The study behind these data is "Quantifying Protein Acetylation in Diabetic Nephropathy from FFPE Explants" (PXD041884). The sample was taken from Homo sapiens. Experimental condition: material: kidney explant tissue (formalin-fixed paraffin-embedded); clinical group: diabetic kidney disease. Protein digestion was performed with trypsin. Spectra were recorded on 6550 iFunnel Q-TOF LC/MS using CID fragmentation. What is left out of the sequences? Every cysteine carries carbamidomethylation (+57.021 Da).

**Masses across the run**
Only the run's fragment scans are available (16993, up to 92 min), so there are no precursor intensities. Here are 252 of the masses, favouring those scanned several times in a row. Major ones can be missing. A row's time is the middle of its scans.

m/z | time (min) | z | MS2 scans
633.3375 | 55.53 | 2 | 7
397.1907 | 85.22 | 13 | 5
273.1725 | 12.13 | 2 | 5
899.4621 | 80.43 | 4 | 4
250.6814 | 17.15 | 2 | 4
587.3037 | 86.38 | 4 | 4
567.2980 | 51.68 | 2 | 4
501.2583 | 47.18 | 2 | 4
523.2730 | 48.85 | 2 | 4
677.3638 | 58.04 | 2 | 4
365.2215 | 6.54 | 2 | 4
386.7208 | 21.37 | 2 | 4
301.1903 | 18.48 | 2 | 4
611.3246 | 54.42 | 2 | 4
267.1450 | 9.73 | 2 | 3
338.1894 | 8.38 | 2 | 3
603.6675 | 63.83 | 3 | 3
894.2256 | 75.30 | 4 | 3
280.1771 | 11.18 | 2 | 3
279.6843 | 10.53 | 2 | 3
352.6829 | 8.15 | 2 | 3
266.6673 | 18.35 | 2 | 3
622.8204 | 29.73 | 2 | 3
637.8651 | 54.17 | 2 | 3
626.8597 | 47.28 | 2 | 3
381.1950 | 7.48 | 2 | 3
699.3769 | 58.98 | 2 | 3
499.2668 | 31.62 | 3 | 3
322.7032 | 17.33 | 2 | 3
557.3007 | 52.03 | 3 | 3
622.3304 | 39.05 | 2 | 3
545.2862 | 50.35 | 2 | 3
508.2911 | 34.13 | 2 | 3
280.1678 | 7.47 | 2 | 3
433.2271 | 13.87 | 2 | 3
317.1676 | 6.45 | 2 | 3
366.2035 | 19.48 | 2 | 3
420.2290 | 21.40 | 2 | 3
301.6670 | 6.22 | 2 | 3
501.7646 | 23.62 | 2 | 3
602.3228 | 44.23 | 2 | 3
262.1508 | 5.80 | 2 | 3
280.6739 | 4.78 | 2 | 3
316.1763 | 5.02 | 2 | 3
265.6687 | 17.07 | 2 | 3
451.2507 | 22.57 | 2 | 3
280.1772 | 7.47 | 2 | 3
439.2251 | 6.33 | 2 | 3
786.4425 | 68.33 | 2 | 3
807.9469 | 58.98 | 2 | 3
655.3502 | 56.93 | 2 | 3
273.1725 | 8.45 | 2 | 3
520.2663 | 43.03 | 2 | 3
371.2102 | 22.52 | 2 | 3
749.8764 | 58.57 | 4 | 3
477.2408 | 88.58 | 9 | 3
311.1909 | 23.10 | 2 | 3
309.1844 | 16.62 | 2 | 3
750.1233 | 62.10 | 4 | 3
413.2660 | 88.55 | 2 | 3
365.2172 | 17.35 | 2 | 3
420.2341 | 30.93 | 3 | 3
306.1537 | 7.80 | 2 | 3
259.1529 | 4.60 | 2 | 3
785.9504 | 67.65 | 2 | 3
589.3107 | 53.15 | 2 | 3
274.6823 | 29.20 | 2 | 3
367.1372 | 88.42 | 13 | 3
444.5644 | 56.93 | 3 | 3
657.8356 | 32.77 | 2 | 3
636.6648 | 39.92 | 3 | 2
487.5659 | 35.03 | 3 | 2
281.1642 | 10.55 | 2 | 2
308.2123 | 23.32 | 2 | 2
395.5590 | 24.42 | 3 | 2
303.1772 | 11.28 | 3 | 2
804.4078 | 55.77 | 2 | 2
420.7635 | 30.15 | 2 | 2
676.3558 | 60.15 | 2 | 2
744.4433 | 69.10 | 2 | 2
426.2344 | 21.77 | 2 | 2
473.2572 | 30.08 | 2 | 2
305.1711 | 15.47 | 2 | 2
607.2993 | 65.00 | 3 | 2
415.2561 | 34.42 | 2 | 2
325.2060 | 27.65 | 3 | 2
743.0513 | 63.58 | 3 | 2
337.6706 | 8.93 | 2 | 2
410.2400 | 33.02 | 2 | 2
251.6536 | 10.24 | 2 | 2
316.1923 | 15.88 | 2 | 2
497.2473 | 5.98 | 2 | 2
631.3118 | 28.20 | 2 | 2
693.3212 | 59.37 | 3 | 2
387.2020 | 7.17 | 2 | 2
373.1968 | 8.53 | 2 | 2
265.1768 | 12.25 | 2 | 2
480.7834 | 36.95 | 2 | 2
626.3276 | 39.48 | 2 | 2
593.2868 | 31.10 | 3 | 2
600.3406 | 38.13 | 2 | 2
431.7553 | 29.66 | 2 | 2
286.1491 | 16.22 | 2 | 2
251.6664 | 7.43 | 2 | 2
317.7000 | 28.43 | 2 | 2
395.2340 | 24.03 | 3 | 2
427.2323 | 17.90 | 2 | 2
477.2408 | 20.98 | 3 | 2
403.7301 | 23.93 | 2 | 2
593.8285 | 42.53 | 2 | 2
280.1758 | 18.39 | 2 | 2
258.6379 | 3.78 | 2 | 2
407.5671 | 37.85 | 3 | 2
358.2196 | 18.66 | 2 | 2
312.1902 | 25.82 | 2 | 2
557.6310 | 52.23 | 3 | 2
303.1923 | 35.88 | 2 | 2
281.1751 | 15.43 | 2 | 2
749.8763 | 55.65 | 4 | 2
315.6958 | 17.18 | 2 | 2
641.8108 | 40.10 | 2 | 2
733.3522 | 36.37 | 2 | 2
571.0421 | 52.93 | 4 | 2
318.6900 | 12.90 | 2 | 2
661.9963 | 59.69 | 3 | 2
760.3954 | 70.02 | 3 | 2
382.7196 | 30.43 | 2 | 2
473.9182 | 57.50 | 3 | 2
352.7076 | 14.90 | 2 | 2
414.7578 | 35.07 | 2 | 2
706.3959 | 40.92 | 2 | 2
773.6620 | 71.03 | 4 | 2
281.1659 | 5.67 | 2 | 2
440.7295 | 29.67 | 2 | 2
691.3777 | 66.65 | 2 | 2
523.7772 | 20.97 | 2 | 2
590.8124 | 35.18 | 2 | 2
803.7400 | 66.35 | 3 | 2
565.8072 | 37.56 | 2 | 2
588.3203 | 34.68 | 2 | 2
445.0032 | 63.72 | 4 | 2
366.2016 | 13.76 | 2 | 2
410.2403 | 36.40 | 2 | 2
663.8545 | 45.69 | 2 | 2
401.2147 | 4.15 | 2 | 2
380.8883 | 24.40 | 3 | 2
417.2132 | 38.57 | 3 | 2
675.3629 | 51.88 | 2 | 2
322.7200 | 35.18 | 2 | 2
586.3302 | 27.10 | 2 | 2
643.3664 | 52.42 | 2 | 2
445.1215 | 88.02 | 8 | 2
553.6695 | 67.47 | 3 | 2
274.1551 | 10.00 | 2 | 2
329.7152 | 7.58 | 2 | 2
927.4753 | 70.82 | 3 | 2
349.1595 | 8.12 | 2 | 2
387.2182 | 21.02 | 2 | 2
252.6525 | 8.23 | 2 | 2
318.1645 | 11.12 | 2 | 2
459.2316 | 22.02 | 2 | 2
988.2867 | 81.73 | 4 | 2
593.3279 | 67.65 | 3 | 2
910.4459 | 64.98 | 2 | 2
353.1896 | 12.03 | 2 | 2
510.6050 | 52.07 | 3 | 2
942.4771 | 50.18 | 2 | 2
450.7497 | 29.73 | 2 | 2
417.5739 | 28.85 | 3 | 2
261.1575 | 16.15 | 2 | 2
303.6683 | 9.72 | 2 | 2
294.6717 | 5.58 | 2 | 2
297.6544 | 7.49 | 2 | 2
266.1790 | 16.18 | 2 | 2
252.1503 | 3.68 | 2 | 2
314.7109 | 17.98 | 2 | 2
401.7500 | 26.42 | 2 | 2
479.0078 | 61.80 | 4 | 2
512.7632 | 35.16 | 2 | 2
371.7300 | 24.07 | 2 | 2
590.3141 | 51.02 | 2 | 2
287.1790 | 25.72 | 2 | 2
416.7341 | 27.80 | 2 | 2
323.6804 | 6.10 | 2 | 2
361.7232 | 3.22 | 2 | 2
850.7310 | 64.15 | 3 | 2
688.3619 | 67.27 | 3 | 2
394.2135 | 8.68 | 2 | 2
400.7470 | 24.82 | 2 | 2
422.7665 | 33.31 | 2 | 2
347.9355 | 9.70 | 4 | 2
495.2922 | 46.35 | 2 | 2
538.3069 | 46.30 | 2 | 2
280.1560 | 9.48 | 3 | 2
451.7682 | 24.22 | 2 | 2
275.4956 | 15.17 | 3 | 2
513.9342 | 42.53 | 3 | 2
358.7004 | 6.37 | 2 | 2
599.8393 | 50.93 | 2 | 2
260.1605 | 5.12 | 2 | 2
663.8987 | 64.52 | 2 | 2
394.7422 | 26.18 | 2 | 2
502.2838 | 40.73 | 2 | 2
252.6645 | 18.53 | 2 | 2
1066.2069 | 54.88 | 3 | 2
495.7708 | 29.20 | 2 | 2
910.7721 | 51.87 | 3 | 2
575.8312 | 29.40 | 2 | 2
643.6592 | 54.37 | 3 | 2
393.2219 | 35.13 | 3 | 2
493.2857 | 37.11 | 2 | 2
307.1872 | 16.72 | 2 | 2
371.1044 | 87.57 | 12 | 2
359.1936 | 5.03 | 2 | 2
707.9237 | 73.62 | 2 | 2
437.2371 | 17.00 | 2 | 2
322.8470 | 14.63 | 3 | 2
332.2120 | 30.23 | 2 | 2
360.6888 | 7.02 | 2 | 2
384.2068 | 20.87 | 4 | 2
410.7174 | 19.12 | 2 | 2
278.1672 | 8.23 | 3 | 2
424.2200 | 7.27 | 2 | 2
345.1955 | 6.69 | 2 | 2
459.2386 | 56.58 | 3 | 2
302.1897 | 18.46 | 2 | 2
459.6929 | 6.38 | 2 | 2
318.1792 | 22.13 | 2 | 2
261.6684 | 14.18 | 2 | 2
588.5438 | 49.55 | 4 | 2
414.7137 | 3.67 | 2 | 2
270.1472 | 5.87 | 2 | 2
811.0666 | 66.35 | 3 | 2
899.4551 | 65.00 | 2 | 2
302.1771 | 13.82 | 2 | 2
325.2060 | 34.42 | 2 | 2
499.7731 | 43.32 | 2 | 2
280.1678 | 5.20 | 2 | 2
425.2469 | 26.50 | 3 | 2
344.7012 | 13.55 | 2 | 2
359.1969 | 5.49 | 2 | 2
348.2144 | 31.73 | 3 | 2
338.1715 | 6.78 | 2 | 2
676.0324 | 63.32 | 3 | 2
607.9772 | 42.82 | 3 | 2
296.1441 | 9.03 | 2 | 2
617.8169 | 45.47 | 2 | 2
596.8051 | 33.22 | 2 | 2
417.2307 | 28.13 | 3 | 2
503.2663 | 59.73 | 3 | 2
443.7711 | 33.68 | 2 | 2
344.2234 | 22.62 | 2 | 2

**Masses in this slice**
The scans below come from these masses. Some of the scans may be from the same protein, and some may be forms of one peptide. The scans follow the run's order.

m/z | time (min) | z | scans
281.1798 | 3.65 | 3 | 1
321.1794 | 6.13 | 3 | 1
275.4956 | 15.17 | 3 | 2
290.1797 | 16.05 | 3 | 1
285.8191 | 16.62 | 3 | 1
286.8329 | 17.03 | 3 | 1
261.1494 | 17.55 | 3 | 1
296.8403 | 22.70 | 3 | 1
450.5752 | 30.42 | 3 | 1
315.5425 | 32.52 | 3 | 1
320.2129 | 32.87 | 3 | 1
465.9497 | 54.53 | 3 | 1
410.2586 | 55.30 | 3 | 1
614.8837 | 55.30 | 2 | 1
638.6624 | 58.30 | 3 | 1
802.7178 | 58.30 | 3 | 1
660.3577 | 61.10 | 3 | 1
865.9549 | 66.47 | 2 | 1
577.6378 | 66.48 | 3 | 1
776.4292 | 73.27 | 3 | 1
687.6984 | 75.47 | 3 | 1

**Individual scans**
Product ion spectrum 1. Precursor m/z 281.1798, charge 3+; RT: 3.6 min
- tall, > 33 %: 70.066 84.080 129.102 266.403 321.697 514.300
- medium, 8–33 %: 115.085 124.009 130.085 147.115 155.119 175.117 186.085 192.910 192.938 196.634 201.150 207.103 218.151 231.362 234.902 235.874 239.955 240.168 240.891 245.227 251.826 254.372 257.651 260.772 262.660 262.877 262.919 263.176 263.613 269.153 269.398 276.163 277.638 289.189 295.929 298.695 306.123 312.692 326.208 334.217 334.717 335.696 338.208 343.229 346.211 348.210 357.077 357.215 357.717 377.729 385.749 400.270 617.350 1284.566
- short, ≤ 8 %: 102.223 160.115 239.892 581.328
Top hit: AKKPAGAAK - high
Protein: Histone H1.4 (H1-4, P10412)
What each peak is: 70.066 [imm(P)]; 84.080 [imm(K-NH3)]; 129.102 [y1-H2O]; 130.085 [y1-NH3]; 147.115 [y1]; 218.151 [y2]; 257.651 [y6++]; 289.189 [y3]; 312.692 [b7++]; 321.697 [y7++]; 346.211 [y4]; 348.210 [b8++]; 385.749 [y8++]; 514.300 [y6]

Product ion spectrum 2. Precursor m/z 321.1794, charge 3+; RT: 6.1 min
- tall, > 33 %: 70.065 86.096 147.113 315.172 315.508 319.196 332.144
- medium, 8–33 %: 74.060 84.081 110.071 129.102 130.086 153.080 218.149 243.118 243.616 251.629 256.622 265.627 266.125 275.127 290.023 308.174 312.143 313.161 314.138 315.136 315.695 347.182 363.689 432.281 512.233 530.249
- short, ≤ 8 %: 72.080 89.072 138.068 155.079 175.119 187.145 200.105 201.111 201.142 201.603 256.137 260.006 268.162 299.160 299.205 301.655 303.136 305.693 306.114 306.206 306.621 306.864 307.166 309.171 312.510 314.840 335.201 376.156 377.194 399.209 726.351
Top hit: HHGPTITAK - high
Protein: Protein AMBP (AMBP, P02760)
What each peak is: 70.065 [imm(P)]; 74.060 [y1++]; 84.081 [imm(K-NH3)]; 86.096 [imm(L/I)]; 110.071 [imm(H)]; 129.102 [y1-H2O]; 130.086 [y1-NH3]; 138.068 [b2++]; 147.113 [y1]; 218.149 [y2]; 256.622 [b5-H2O++]; 265.627 [b5++]; 275.127 [b2]; 313.161 [b6-H2O++]; 314.138 [b3-H2O]; 315.172 [precursor-H2O+++]; 315.508 [precursor-NH3+++]; 315.695 [y6++]; 319.196 [y3]; 332.144 [b3]; 335.201 [y7-H2O++]; 363.689 [b7-H2O++]; 399.209 [b8-H2O++]; 432.281 [y4]; 512.233 [b5-H2O]; 530.249 [b5]

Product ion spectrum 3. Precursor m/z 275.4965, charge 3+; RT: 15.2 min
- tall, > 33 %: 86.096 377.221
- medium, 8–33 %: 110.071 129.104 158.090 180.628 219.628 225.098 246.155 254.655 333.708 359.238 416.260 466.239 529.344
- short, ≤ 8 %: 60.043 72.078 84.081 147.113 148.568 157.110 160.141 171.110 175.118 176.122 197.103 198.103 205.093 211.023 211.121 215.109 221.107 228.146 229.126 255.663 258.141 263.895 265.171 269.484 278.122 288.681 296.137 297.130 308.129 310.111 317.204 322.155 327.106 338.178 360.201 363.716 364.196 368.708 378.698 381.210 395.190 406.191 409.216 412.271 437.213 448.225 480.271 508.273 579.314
Top hit: ASHLGLAR - high
Protein: Complement C3 (C3, P01024)
What each peak is: 60.043 [imm(S)]; 86.096 [imm(L/I)]; 110.071 [imm(H)]; 158.090 [y1-NH3]; 175.118 [y1]; 197.103 [internal SH-CO]; 225.098 [internal SH]; 228.146 [y2-H2O]; 229.126 [y2-NH3]; 246.155 [y2]; 265.171 [y5++]; 278.122 [b3-H2O]; 296.137 [b3]; 333.708 [y6++]; 338.178 [internal SHL]; 359.238 [y3]; 368.708 [y7-NH3++]; 377.221 [y7++]; 409.216 [b4]; 416.260 [y4]; 448.225 [b5-H2O]; 466.239 [b5]; 529.344 [y5]; 579.314 [b6]

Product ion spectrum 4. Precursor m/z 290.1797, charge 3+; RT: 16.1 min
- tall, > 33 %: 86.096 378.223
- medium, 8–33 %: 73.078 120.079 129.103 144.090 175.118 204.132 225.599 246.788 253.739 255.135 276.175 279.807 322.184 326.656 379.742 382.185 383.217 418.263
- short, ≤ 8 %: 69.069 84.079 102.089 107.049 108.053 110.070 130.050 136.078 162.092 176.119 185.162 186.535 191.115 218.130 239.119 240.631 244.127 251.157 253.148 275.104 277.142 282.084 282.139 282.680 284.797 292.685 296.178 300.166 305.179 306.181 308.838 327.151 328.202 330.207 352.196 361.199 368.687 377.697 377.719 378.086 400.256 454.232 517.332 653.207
Top hit: LTHVLTGK - fairly high
Protein: Stromal cell-derived factor 2-like protein 1 (SDF2L1, Q9HCN8)
What each peak is: 84.079 [imm(K-NH3)]; 86.096 [imm(L/I)]; 110.070 [imm(H)]; 129.103 [y1-H2O]; 144.090 [y3-H2O++]; 204.132 [y2]; 282.680 [b5++]; 305.179 [y3]; 352.196 [b3]; 378.223 [y7++]; 400.256 [y4-H2O]; 418.263 [y4]; 517.332 [y5]

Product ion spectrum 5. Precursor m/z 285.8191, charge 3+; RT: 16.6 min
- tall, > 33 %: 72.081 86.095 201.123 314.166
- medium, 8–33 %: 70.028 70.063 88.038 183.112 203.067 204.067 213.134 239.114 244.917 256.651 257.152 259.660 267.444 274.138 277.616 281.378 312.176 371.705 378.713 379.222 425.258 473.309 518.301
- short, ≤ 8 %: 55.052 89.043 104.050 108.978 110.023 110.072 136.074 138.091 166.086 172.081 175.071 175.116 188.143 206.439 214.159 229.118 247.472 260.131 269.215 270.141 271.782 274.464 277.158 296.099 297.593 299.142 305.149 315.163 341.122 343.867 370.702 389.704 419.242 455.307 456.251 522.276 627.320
Top hit: DLDSLHR - fairly high
Protein: Thioredoxin domain-containing protein 5 (TXNDC5, Q8NBS9)
What each peak is: 86.095 [imm(L/I)]; 88.038 [a1]; 89.043 [a1 isotope]; 110.072 [imm(H)]; 175.071 [internal DS-CO]; 175.116 [y1]; 201.123 [a2]; 203.067 [internal DS]; 213.134 [y3++]; 229.118 [b2]; 247.472 [y6+++]; 256.651 [y4++]; 312.176 [y2]; 314.166 [y5++]; 370.702 [y6++]; 425.258 [y3]; 627.320 [y5]

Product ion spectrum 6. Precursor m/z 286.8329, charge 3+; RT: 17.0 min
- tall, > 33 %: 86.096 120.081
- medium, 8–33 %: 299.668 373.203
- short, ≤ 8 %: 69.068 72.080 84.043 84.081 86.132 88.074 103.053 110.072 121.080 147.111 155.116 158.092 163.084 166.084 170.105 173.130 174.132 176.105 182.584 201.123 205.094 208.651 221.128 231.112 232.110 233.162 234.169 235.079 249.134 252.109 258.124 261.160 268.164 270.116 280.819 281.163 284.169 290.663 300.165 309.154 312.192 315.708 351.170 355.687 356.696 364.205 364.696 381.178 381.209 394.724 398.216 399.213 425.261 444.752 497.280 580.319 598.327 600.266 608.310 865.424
Top hit: IFTVNHK - high
Protein: Complement C3 (C3, P01024)
What each peak is: 72.080 [imm(V)]; 84.081 [imm(K-NH3)]; 86.096 [imm(L/I)]; 110.072 [imm(H)]; 120.081 [imm(F)]; 147.111 [y1]; 173.130 [internal TV-CO]; 201.123 [internal TV]; 233.162 [a2]; 252.109 [internal NH]; 261.160 [b2]; 284.169 [y2]; 290.663 [y5-H2O++]; 299.668 [y5++]; 356.696 [b6++]; 364.696 [y6-NH3++]; 373.203 [y6++]; 398.216 [y3]; 497.280 [y4]; 580.319 [y5-H2O]; 598.327 [y5]

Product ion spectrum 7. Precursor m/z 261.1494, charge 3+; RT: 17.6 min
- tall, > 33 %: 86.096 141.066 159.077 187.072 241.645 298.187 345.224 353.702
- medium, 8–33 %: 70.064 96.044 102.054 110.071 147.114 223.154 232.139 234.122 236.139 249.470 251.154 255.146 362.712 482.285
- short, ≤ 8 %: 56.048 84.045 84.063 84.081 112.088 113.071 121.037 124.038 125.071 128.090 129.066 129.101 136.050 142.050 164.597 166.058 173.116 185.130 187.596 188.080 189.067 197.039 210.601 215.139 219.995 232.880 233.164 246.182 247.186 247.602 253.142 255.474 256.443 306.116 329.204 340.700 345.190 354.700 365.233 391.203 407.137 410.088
Top hit: GEIHLGR - fairly high
Protein: Complement component C9 (C9, P02748)
What each peak is: 84.045 [imm(E-H2O)]; 86.096 [imm(L/I)]; 102.054 [imm(E)]; 110.071 [imm(H)]; 112.088 [imm(R-NH3)]; 159.077 [a2]; 173.116 [y3++]; 187.072 [b2]; 232.139 [y2]; 241.645 [y4++]; 255.146 [precursor-H2O+++]; 255.474 [precursor-NH3+++]; 298.187 [y5++]; 345.224 [y3]; 353.702 [y6-H2O++]; 362.712 [y6++]; 482.285 [y4]

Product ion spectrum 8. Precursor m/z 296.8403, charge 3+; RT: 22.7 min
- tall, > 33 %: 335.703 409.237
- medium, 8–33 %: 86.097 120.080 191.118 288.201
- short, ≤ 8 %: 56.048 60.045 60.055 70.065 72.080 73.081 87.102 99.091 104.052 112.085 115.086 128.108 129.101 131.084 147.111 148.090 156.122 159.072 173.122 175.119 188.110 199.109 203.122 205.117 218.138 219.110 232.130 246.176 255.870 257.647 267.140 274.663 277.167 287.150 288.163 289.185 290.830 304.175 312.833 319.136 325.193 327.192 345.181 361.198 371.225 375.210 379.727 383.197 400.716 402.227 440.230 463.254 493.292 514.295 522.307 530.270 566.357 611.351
Top hit: AFRPELR - fairly high
Protein: 3 beta-hydroxysteroid dehydrogenase/Delta 5-->4-isomerase type 2 (HSD3B2, P26439)
What each peak is: 70.065 [imm(P)]; 86.097 [imm(L/I)]; 112.085 [imm(R-NH3)]; 120.080 [imm(F)]; 175.119 [y1]; 188.110 [b3++]; 191.118 [a2]; 219.110 [b2]; 288.201 [y2]; 304.175 [internal FR]; 327.192 [y5-NH3++]; 335.703 [y5++]; 375.210 [b3]; 409.237 [y6++]; 514.295 [y4]; 530.270 [internal FRPE]

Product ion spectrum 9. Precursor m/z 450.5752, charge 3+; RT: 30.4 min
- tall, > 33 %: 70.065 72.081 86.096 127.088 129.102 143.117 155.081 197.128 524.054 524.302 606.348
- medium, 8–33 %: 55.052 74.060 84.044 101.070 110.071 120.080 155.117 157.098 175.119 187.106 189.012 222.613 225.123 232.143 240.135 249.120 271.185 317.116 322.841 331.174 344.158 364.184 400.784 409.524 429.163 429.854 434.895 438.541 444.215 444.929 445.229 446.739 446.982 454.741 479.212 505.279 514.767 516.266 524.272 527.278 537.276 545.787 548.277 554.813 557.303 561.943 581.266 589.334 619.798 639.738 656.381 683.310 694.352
Top hit: HVTQDIVLPDGR - high
Protein: Cytochrome P450 4F2 (CYP4F2, P78329)
What each peak is: 70.065 [imm(P)]; 72.081 [imm(V)]; 74.060 [imm(T)]; 84.044 [imm(Q-NH3)]; 86.096 [imm(L/I)]; 101.070 [imm(Q)]; 110.071 [imm(H)]; 175.119 [y1]; 222.613 [y4++]; 232.143 [y2]; 444.215 [y4]; 557.303 [y5]; 581.266 [b5]; 694.352 [b6]

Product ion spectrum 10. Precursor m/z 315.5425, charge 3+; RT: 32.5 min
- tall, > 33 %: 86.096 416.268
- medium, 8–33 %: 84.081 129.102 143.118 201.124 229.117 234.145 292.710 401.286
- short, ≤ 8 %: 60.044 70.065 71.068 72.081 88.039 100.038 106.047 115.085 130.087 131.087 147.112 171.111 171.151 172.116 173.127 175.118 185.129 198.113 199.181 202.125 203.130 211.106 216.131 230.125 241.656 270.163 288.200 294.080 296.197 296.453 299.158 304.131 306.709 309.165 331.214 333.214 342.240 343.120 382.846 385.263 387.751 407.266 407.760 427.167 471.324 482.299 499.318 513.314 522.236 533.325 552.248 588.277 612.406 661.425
Top hit: LGLKSLVSK - medium or LGIKSLVSK - very low
Leucine and isoleucine cannot be told apart here.
Protein: Histone H1.4 (H1-4, P10412) (or a close relative)
What each peak is, taking the likeliest candidate: 60.044 [imm(S)]; 72.081 [imm(V)]; 84.081 [imm(K-NH3)]; 86.096 [imm(L/I)]; 129.102 [y1-H2O]; 130.087 [y1-NH3]; 143.118 [a2]; 147.112 [y1]; 171.111 [b2]; 173.127 [internal SL-CO]; 201.124 [internal SL]; 202.125 [internal SL isotope]; 216.131 [y2-H2O]; 234.145 [y2]; 241.656 [b5-NH3++]; 306.709 [b6++]; 331.214 [y6++]; 333.214 [y3]; 387.751 [y7++]; 407.266 [y8-H2O++]; 407.760 [y8-NH3++]; 416.268 [y8++]; 471.324 [a5]; 482.299 [b5-NH3]; 499.318 [b5]; 533.325 [y5]; 612.406 [b6]; 661.425 [y6]

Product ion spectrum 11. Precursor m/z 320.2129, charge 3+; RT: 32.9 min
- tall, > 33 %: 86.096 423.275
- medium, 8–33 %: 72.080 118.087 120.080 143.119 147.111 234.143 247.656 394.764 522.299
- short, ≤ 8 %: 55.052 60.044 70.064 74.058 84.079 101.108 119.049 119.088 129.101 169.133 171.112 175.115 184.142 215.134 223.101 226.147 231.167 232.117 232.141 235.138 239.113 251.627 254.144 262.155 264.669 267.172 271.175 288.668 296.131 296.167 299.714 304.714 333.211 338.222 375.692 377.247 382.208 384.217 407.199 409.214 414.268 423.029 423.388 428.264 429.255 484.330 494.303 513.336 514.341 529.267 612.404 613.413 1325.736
Top hit: LGLK[Methyl]SLVSK - low or LGIK[Methyl]SLVSK - low
Leucine and isoleucine cannot be told apart here.
Protein: Histone H1.4 (H1-4, P10412) (or a close relative)
What each peak is, taking the likeliest candidate: 60.044 [imm(S)]; 72.080 [imm(V)]; 74.058 [y1++]; 84.079 [imm(K-NH3)]; 86.096 [imm(L/I)]; 101.108 [imm(K)]; 129.101 [y1-H2O]; 143.119 [a2]; 147.111 [y1]; 171.112 [b2]; 215.134 [y4-NH3++]; 234.143 [y2]; 333.211 [y3]; 338.222 [y6++]; 394.764 [y7++]; 414.268 [y8-H2O++]; 423.275 [y8++]; 513.336 [b5]

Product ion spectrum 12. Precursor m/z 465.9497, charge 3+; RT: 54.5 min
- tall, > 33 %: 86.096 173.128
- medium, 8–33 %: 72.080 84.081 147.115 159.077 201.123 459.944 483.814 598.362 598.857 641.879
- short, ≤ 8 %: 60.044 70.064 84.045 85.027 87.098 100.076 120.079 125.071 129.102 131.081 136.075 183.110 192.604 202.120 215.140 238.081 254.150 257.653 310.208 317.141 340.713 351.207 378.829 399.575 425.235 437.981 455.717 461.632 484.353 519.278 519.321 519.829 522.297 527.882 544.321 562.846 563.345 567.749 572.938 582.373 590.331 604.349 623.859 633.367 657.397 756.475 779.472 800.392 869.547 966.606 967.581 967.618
Top hit: LSASAPLVIHFLK - high
Protein: Cadherin-16 (CDH16, O75309)
What each peak is: 60.044 [imm(S)]; 70.064 [imm(P)]; 72.080 [imm(V)]; 84.081 [imm(K-NH3)]; 86.096 [imm(L/I)]; 87.098 [imm(L/I) isotope]; 120.079 [imm(F)]; 129.102 [y1-H2O]; 131.081 [internal SA-CO]; 147.115 [y1]; 159.077 [internal SA]; 173.128 [a2]; 183.110 [b2-H2O]; 201.123 [b2]; 254.150 [b3-H2O]; 459.944 [precursor-H2O+++]; 483.814 [y8++]; 519.321 [y9++]; 544.321 [y4]; 562.846 [y10++]; 563.345 [y10++ isotope]; 598.362 [y11++]; 633.367 [y12-NH3++]; 641.879 [y12++]; 657.397 [y5]; 756.475 [y6]; 869.547 [y7]; 966.606 [y8]

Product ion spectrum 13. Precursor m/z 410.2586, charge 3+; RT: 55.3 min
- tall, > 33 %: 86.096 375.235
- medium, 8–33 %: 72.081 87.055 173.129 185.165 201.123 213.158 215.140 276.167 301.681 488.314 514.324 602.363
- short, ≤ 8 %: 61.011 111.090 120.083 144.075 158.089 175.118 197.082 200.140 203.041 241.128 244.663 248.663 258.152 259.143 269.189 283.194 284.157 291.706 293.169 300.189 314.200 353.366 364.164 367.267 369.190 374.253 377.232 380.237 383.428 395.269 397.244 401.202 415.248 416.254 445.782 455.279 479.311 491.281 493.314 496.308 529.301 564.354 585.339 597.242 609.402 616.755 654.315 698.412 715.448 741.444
Top hit: LVSLTLNLVTR - high
Protein: Polymeric immunoglobulin receptor (PIGR, P01833)
What each peak is: 72.081 [imm(V)]; 86.096 [imm(L/I)]; 87.055 [imm(N)]; 173.129 [internal SL-CO]; 175.118 [y1]; 185.165 [a2]; 201.123 [internal SL]; 213.158 [b2]; 215.140 [internal LT]; 244.663 [y4++]; 258.152 [y2-H2O]; 259.143 [y2-NH3]; 276.167 [y2]; 293.169 [y5-NH3++]; 300.189 [b3]; 301.681 [y5++]; 375.235 [y3]; 395.269 [b4-H2O]; 488.314 [y4]; 496.308 [b5-H2O]; 514.324 [b5]; 585.339 [y5-NH3]; 602.363 [y5]; 609.402 [b6-H2O]; 698.412 [y6-NH3]; 715.448 [y6]; 741.444 [b7]

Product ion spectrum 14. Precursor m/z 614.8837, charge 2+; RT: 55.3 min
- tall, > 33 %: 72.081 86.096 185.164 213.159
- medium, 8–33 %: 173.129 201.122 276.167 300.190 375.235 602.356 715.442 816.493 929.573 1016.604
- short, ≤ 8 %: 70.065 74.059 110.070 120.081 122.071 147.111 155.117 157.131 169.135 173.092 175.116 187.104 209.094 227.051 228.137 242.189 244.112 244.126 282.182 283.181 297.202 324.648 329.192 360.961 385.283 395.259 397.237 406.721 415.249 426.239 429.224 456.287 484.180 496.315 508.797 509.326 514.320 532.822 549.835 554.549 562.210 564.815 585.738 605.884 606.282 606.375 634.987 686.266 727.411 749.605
Same neutral mass as scan 13, in a different charge state and at about the same time. Shared peaks include that scan's b2, b3, b5, y1, y2, y3, y5 and y6.
Top hit: LVSLTLNLVTR - high
Protein: Polymeric immunoglobulin receptor (PIGR, P01833)
What each peak is: 72.081 [imm(V)]; 74.059 [imm(T)]; 86.096 [imm(L/I)]; 173.129 [internal SL-CO]; 175.116 [y1]; 185.164 [a2]; 201.122 [internal SL]; 213.159 [b2]; 276.167 [y2]; 282.182 [b3-H2O]; 300.190 [b3]; 375.235 [y3]; 395.259 [b4-H2O]; 456.287 [y8-H2O++]; 496.315 [b5-H2O]; 514.320 [b5]; 602.356 [y5]; 606.375 [precursor-NH3++]; 715.442 [y6]; 816.493 [y7]; 929.573 [y8]; 1016.604 [y9]

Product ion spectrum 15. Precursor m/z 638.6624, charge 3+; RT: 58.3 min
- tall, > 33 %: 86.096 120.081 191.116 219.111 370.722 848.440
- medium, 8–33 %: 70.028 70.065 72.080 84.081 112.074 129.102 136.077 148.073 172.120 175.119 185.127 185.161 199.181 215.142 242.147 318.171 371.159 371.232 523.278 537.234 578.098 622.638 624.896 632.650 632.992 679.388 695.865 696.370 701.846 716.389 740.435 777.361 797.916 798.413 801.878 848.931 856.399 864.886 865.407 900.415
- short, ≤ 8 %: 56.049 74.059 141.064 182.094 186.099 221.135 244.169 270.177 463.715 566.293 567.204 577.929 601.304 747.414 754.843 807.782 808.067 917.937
Top hit: unassigned

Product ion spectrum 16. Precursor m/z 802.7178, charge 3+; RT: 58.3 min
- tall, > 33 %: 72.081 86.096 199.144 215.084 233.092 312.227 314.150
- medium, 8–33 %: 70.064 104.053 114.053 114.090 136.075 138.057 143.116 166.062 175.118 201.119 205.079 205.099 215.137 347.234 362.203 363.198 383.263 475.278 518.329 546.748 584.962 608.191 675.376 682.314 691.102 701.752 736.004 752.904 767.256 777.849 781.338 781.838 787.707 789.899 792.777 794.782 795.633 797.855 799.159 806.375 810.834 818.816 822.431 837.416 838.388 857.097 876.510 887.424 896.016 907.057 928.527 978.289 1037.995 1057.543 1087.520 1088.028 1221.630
Top hit: MTVSTLVLGEGATEAEISMTSTR plus a sodium ion in place of a proton (+21.982 Da), site not determined - very low
Protein: Protein AMBP (AMBP, P02760), if the peptide is right
What each peak is: 72.081 [imm(V)]; 86.096 [imm(L/I)]; 104.053 [imm(M)]; 175.118 [y1]; 205.099 [a2]; 215.084 [b2-H2O]; 233.092 [b2]; 314.150 [b3-H2O]; 363.198 [y3]; 383.263 [internal LVLG]; 682.314 [y6]; 781.338 [y15++]; 781.838 [y15++ isotope]; 887.424 [y17++]; 1037.995 [y20++]; 1087.520 [y21++]; 1088.028 [y21++ isotope]

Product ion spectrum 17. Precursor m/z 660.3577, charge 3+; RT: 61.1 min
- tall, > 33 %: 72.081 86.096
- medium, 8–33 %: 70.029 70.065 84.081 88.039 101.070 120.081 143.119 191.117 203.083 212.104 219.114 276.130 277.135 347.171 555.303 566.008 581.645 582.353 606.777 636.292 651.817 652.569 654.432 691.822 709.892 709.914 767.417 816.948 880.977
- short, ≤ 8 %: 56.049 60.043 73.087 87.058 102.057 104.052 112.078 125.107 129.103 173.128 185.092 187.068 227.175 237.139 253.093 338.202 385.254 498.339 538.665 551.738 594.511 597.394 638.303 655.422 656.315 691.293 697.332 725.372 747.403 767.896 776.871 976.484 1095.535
Top hit: AFQVDPTSGSVTLGVLPLR + a sodium ion in place of a proton (+21.982 Da) (site open) - low
Protein: Cadherin-16 (CDH16, O75309), if the peptide is right
What each peak is: 60.043 [imm(S)]; 70.065 [imm(P)]; 72.081 [imm(V)]; 86.096 [imm(L/I)]; 101.070 [imm(Q)]; 120.081 [imm(F)]; 191.117 [a2]; 219.114 [b2]; 347.171 [b3]; 385.254 [y3]; 498.339 [y4]; 654.432 [y6]; 767.417 [y15++]; 816.948 [y16++]; 880.977 [y17++]

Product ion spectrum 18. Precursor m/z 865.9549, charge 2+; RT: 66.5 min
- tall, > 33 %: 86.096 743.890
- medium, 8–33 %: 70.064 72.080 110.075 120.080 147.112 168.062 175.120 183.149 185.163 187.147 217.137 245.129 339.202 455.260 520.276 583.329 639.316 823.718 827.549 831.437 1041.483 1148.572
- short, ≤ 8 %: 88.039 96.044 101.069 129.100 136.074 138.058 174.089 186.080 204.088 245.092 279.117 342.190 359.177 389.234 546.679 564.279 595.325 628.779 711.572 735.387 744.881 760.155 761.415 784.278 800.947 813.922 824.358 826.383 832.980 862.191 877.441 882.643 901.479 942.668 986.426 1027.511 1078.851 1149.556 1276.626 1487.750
Top hit: MLPLQGAQMLQMLEK - high
Protein: Glycine N-acyltransferase (GLYAT, Q6IB77)
What each peak is: 70.064 [imm(P)]; 86.096 [imm(L/I)]; 101.069 [imm(Q)]; 129.100 [y1-H2O]; 147.112 [y1]; 217.137 [a2]; 245.129 [b2]; 339.202 [internal PLQ]; 389.234 [y3]; 455.260 [b4]; 520.276 [y4]; 583.329 [b5]; 743.890 [y13++]; 761.415 [y6]; 1148.572 [y10]; 1276.626 [y11]

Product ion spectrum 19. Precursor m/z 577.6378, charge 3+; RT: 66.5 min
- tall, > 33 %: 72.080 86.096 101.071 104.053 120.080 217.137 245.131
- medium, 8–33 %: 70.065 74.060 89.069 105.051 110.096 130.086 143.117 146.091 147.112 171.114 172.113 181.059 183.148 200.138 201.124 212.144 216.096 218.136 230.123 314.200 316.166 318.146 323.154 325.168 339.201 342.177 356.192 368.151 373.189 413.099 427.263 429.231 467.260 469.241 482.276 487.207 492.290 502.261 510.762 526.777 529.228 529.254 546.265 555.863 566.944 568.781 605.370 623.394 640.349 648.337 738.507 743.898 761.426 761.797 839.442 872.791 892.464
The same neutral mass as scan 18, at another charge and at about the same time. Shared peaks include that scan's b2, y1, y6 and y13++.
Top hit: MLPLQGAQMLQMLEK - high
Protein: Glycine N-acyltransferase (GLYAT, Q6IB77)
What each peak is: 70.065 [imm(P)]; 74.060 [y1++]; 86.096 [imm(L/I)]; 101.071 [imm(Q)]; 104.053 [imm(M)]; 130.086 [y1-NH3]; 147.112 [y1]; 217.137 [a2]; 245.131 [b2]; 339.201 [internal PLQ]; 373.189 [internal QML]; 467.260 [internal PLQGA]; 510.762 [y8++]; 640.349 [b6]; 648.337 [y5]; 743.898 [y13++]; 761.426 [y6]; 839.442 [b8]; 892.464 [y7]

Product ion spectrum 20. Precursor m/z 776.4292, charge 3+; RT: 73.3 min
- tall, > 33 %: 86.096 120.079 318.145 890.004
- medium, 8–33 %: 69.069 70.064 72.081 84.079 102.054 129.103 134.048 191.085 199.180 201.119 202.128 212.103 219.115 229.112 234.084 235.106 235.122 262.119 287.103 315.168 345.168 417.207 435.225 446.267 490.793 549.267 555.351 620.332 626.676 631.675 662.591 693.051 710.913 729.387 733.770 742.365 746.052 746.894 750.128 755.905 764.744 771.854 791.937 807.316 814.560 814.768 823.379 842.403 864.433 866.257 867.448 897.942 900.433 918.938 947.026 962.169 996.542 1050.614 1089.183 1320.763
Top hit: FSTVNPVYVGNVAWAHILALR - fairly high
Protein: 3 beta-hydroxysteroid dehydrogenase/Delta 5-->4-isomerase type 2 (HSD3B2, P26439) (or a close relative)
What each peak is: 70.064 [imm(P)]; 72.081 [imm(V)]; 86.096 [imm(L/I)]; 120.079 [imm(F)]; 212.103 [internal NP]; 235.106 [b2]; 315.168 [internal TVN]; 318.145 [b3-H2O]; 417.207 [b4-H2O]; 435.225 [b4]; 549.267 [b5]; 791.937 [y14++]; 890.004 [y16++]; 947.026 [y17++]; 1050.614 [y9]; 1320.763 [y12]

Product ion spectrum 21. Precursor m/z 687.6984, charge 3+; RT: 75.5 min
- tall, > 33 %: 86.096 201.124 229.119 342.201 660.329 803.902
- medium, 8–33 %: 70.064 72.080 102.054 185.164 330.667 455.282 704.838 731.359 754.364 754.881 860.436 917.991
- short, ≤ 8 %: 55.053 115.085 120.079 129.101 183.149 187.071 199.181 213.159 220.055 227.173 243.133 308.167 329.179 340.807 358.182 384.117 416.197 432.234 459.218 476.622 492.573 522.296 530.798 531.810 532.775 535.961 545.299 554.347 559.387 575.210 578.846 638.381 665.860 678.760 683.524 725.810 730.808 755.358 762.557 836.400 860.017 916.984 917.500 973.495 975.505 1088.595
Top hit: DLLLEKNLSFLDEDQLR - medium
Protein: CDAN1-interacting nuclease 1 (CDIN1, Q9Y2V0), if the peptide is right
What each peak is: 86.096 [imm(L/I)]; 102.054 [imm(E)]; 120.079 [imm(F)]; 199.181 [internal LL-CO]; 201.124 [a2]; 227.173 [internal LL]; 229.119 [b2]; 243.133 [internal LE]; 330.667 [y5++]; 342.201 [b3]; 455.282 [b4]; 660.329 [y5]; 803.902 [y13++]; 860.436 [y14++]; 916.984 [y15++]

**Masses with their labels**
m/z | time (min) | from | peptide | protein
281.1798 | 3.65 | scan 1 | AKKPAGAAK | H1-4
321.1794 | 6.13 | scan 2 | HHGPTITAK | AMBP
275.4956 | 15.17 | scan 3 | ASHLGLAR | C3
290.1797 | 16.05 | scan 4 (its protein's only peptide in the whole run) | LTHVLTGK | SDF2L1 (rests on one peptide)
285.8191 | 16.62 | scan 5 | DLDSLHR | TXNDC5
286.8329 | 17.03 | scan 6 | IFTVNHK | C3
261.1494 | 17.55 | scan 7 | GEIHLGR | C9
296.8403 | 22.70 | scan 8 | AFRPELR | HSD3B2
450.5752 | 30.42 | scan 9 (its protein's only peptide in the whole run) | HVTQDIVLPDGR | CYP4F2 (rests on one peptide)
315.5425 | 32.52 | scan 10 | LGLKSLVSK (I or L uncertain) | H1-4 (or a close relative)
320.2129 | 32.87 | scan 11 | LGLK[Methyl]SLVSK (I or L uncertain) | H1-4 (or a close relative)
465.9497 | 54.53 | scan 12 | LSASAPLVIHFLK | CDH16
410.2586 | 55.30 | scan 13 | LVSLTLNLVTR | PIGR
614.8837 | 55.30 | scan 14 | LVSLTLNLVTR | PIGR
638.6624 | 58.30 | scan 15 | unknown | -
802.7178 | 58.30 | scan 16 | MTVSTLVLGEGATEAEISMTSTR + a sodium ion in place of a proton (+21.982 Da) (site open) (only a guess) | AMBP, if the peptide is right
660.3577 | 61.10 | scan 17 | AFQVDPTSGSVTLGVLPLR with a sodium ion in place of a proton (+21.982 Da); the site is not settled (only a guess) | CDH16, if the peptide is right
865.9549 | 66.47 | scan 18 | MLPLQGAQMLQMLEK | GLYAT
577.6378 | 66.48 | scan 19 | MLPLQGAQMLQMLEK | GLYAT
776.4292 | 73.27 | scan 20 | FSTVNPVYVGNVAWAHILALR | HSD3B2 (or a close relative)
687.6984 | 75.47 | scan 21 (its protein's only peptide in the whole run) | DLLLEKNLSFLDEDQLR (uncertain) | CDIN1, if the peptide is right (rests on one peptide)

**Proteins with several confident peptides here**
- Scans 1, 10 and 11: 2 peptides of Histone H1.4 (H1-4, P10412). These scans cover residues 82-90 and 128-136 of its 219 residues. 1 of the peptides could also come from a close relative.
- Scans 3 and 6: 2 peptides of Complement C3 (C3, P01024). These scans cover residues 149-155 and 741-748 of its 1663 residues.
- Scans 8 and 20: 2 peptides of 3 beta-hydroxysteroid dehydrogenase/Delta 5-->4-isomerase type 2 (HSD3B2, P26439). These scans cover residues 37-43 and 217-237 of its 372 residues. 1 of the peptides could also come from a close relative.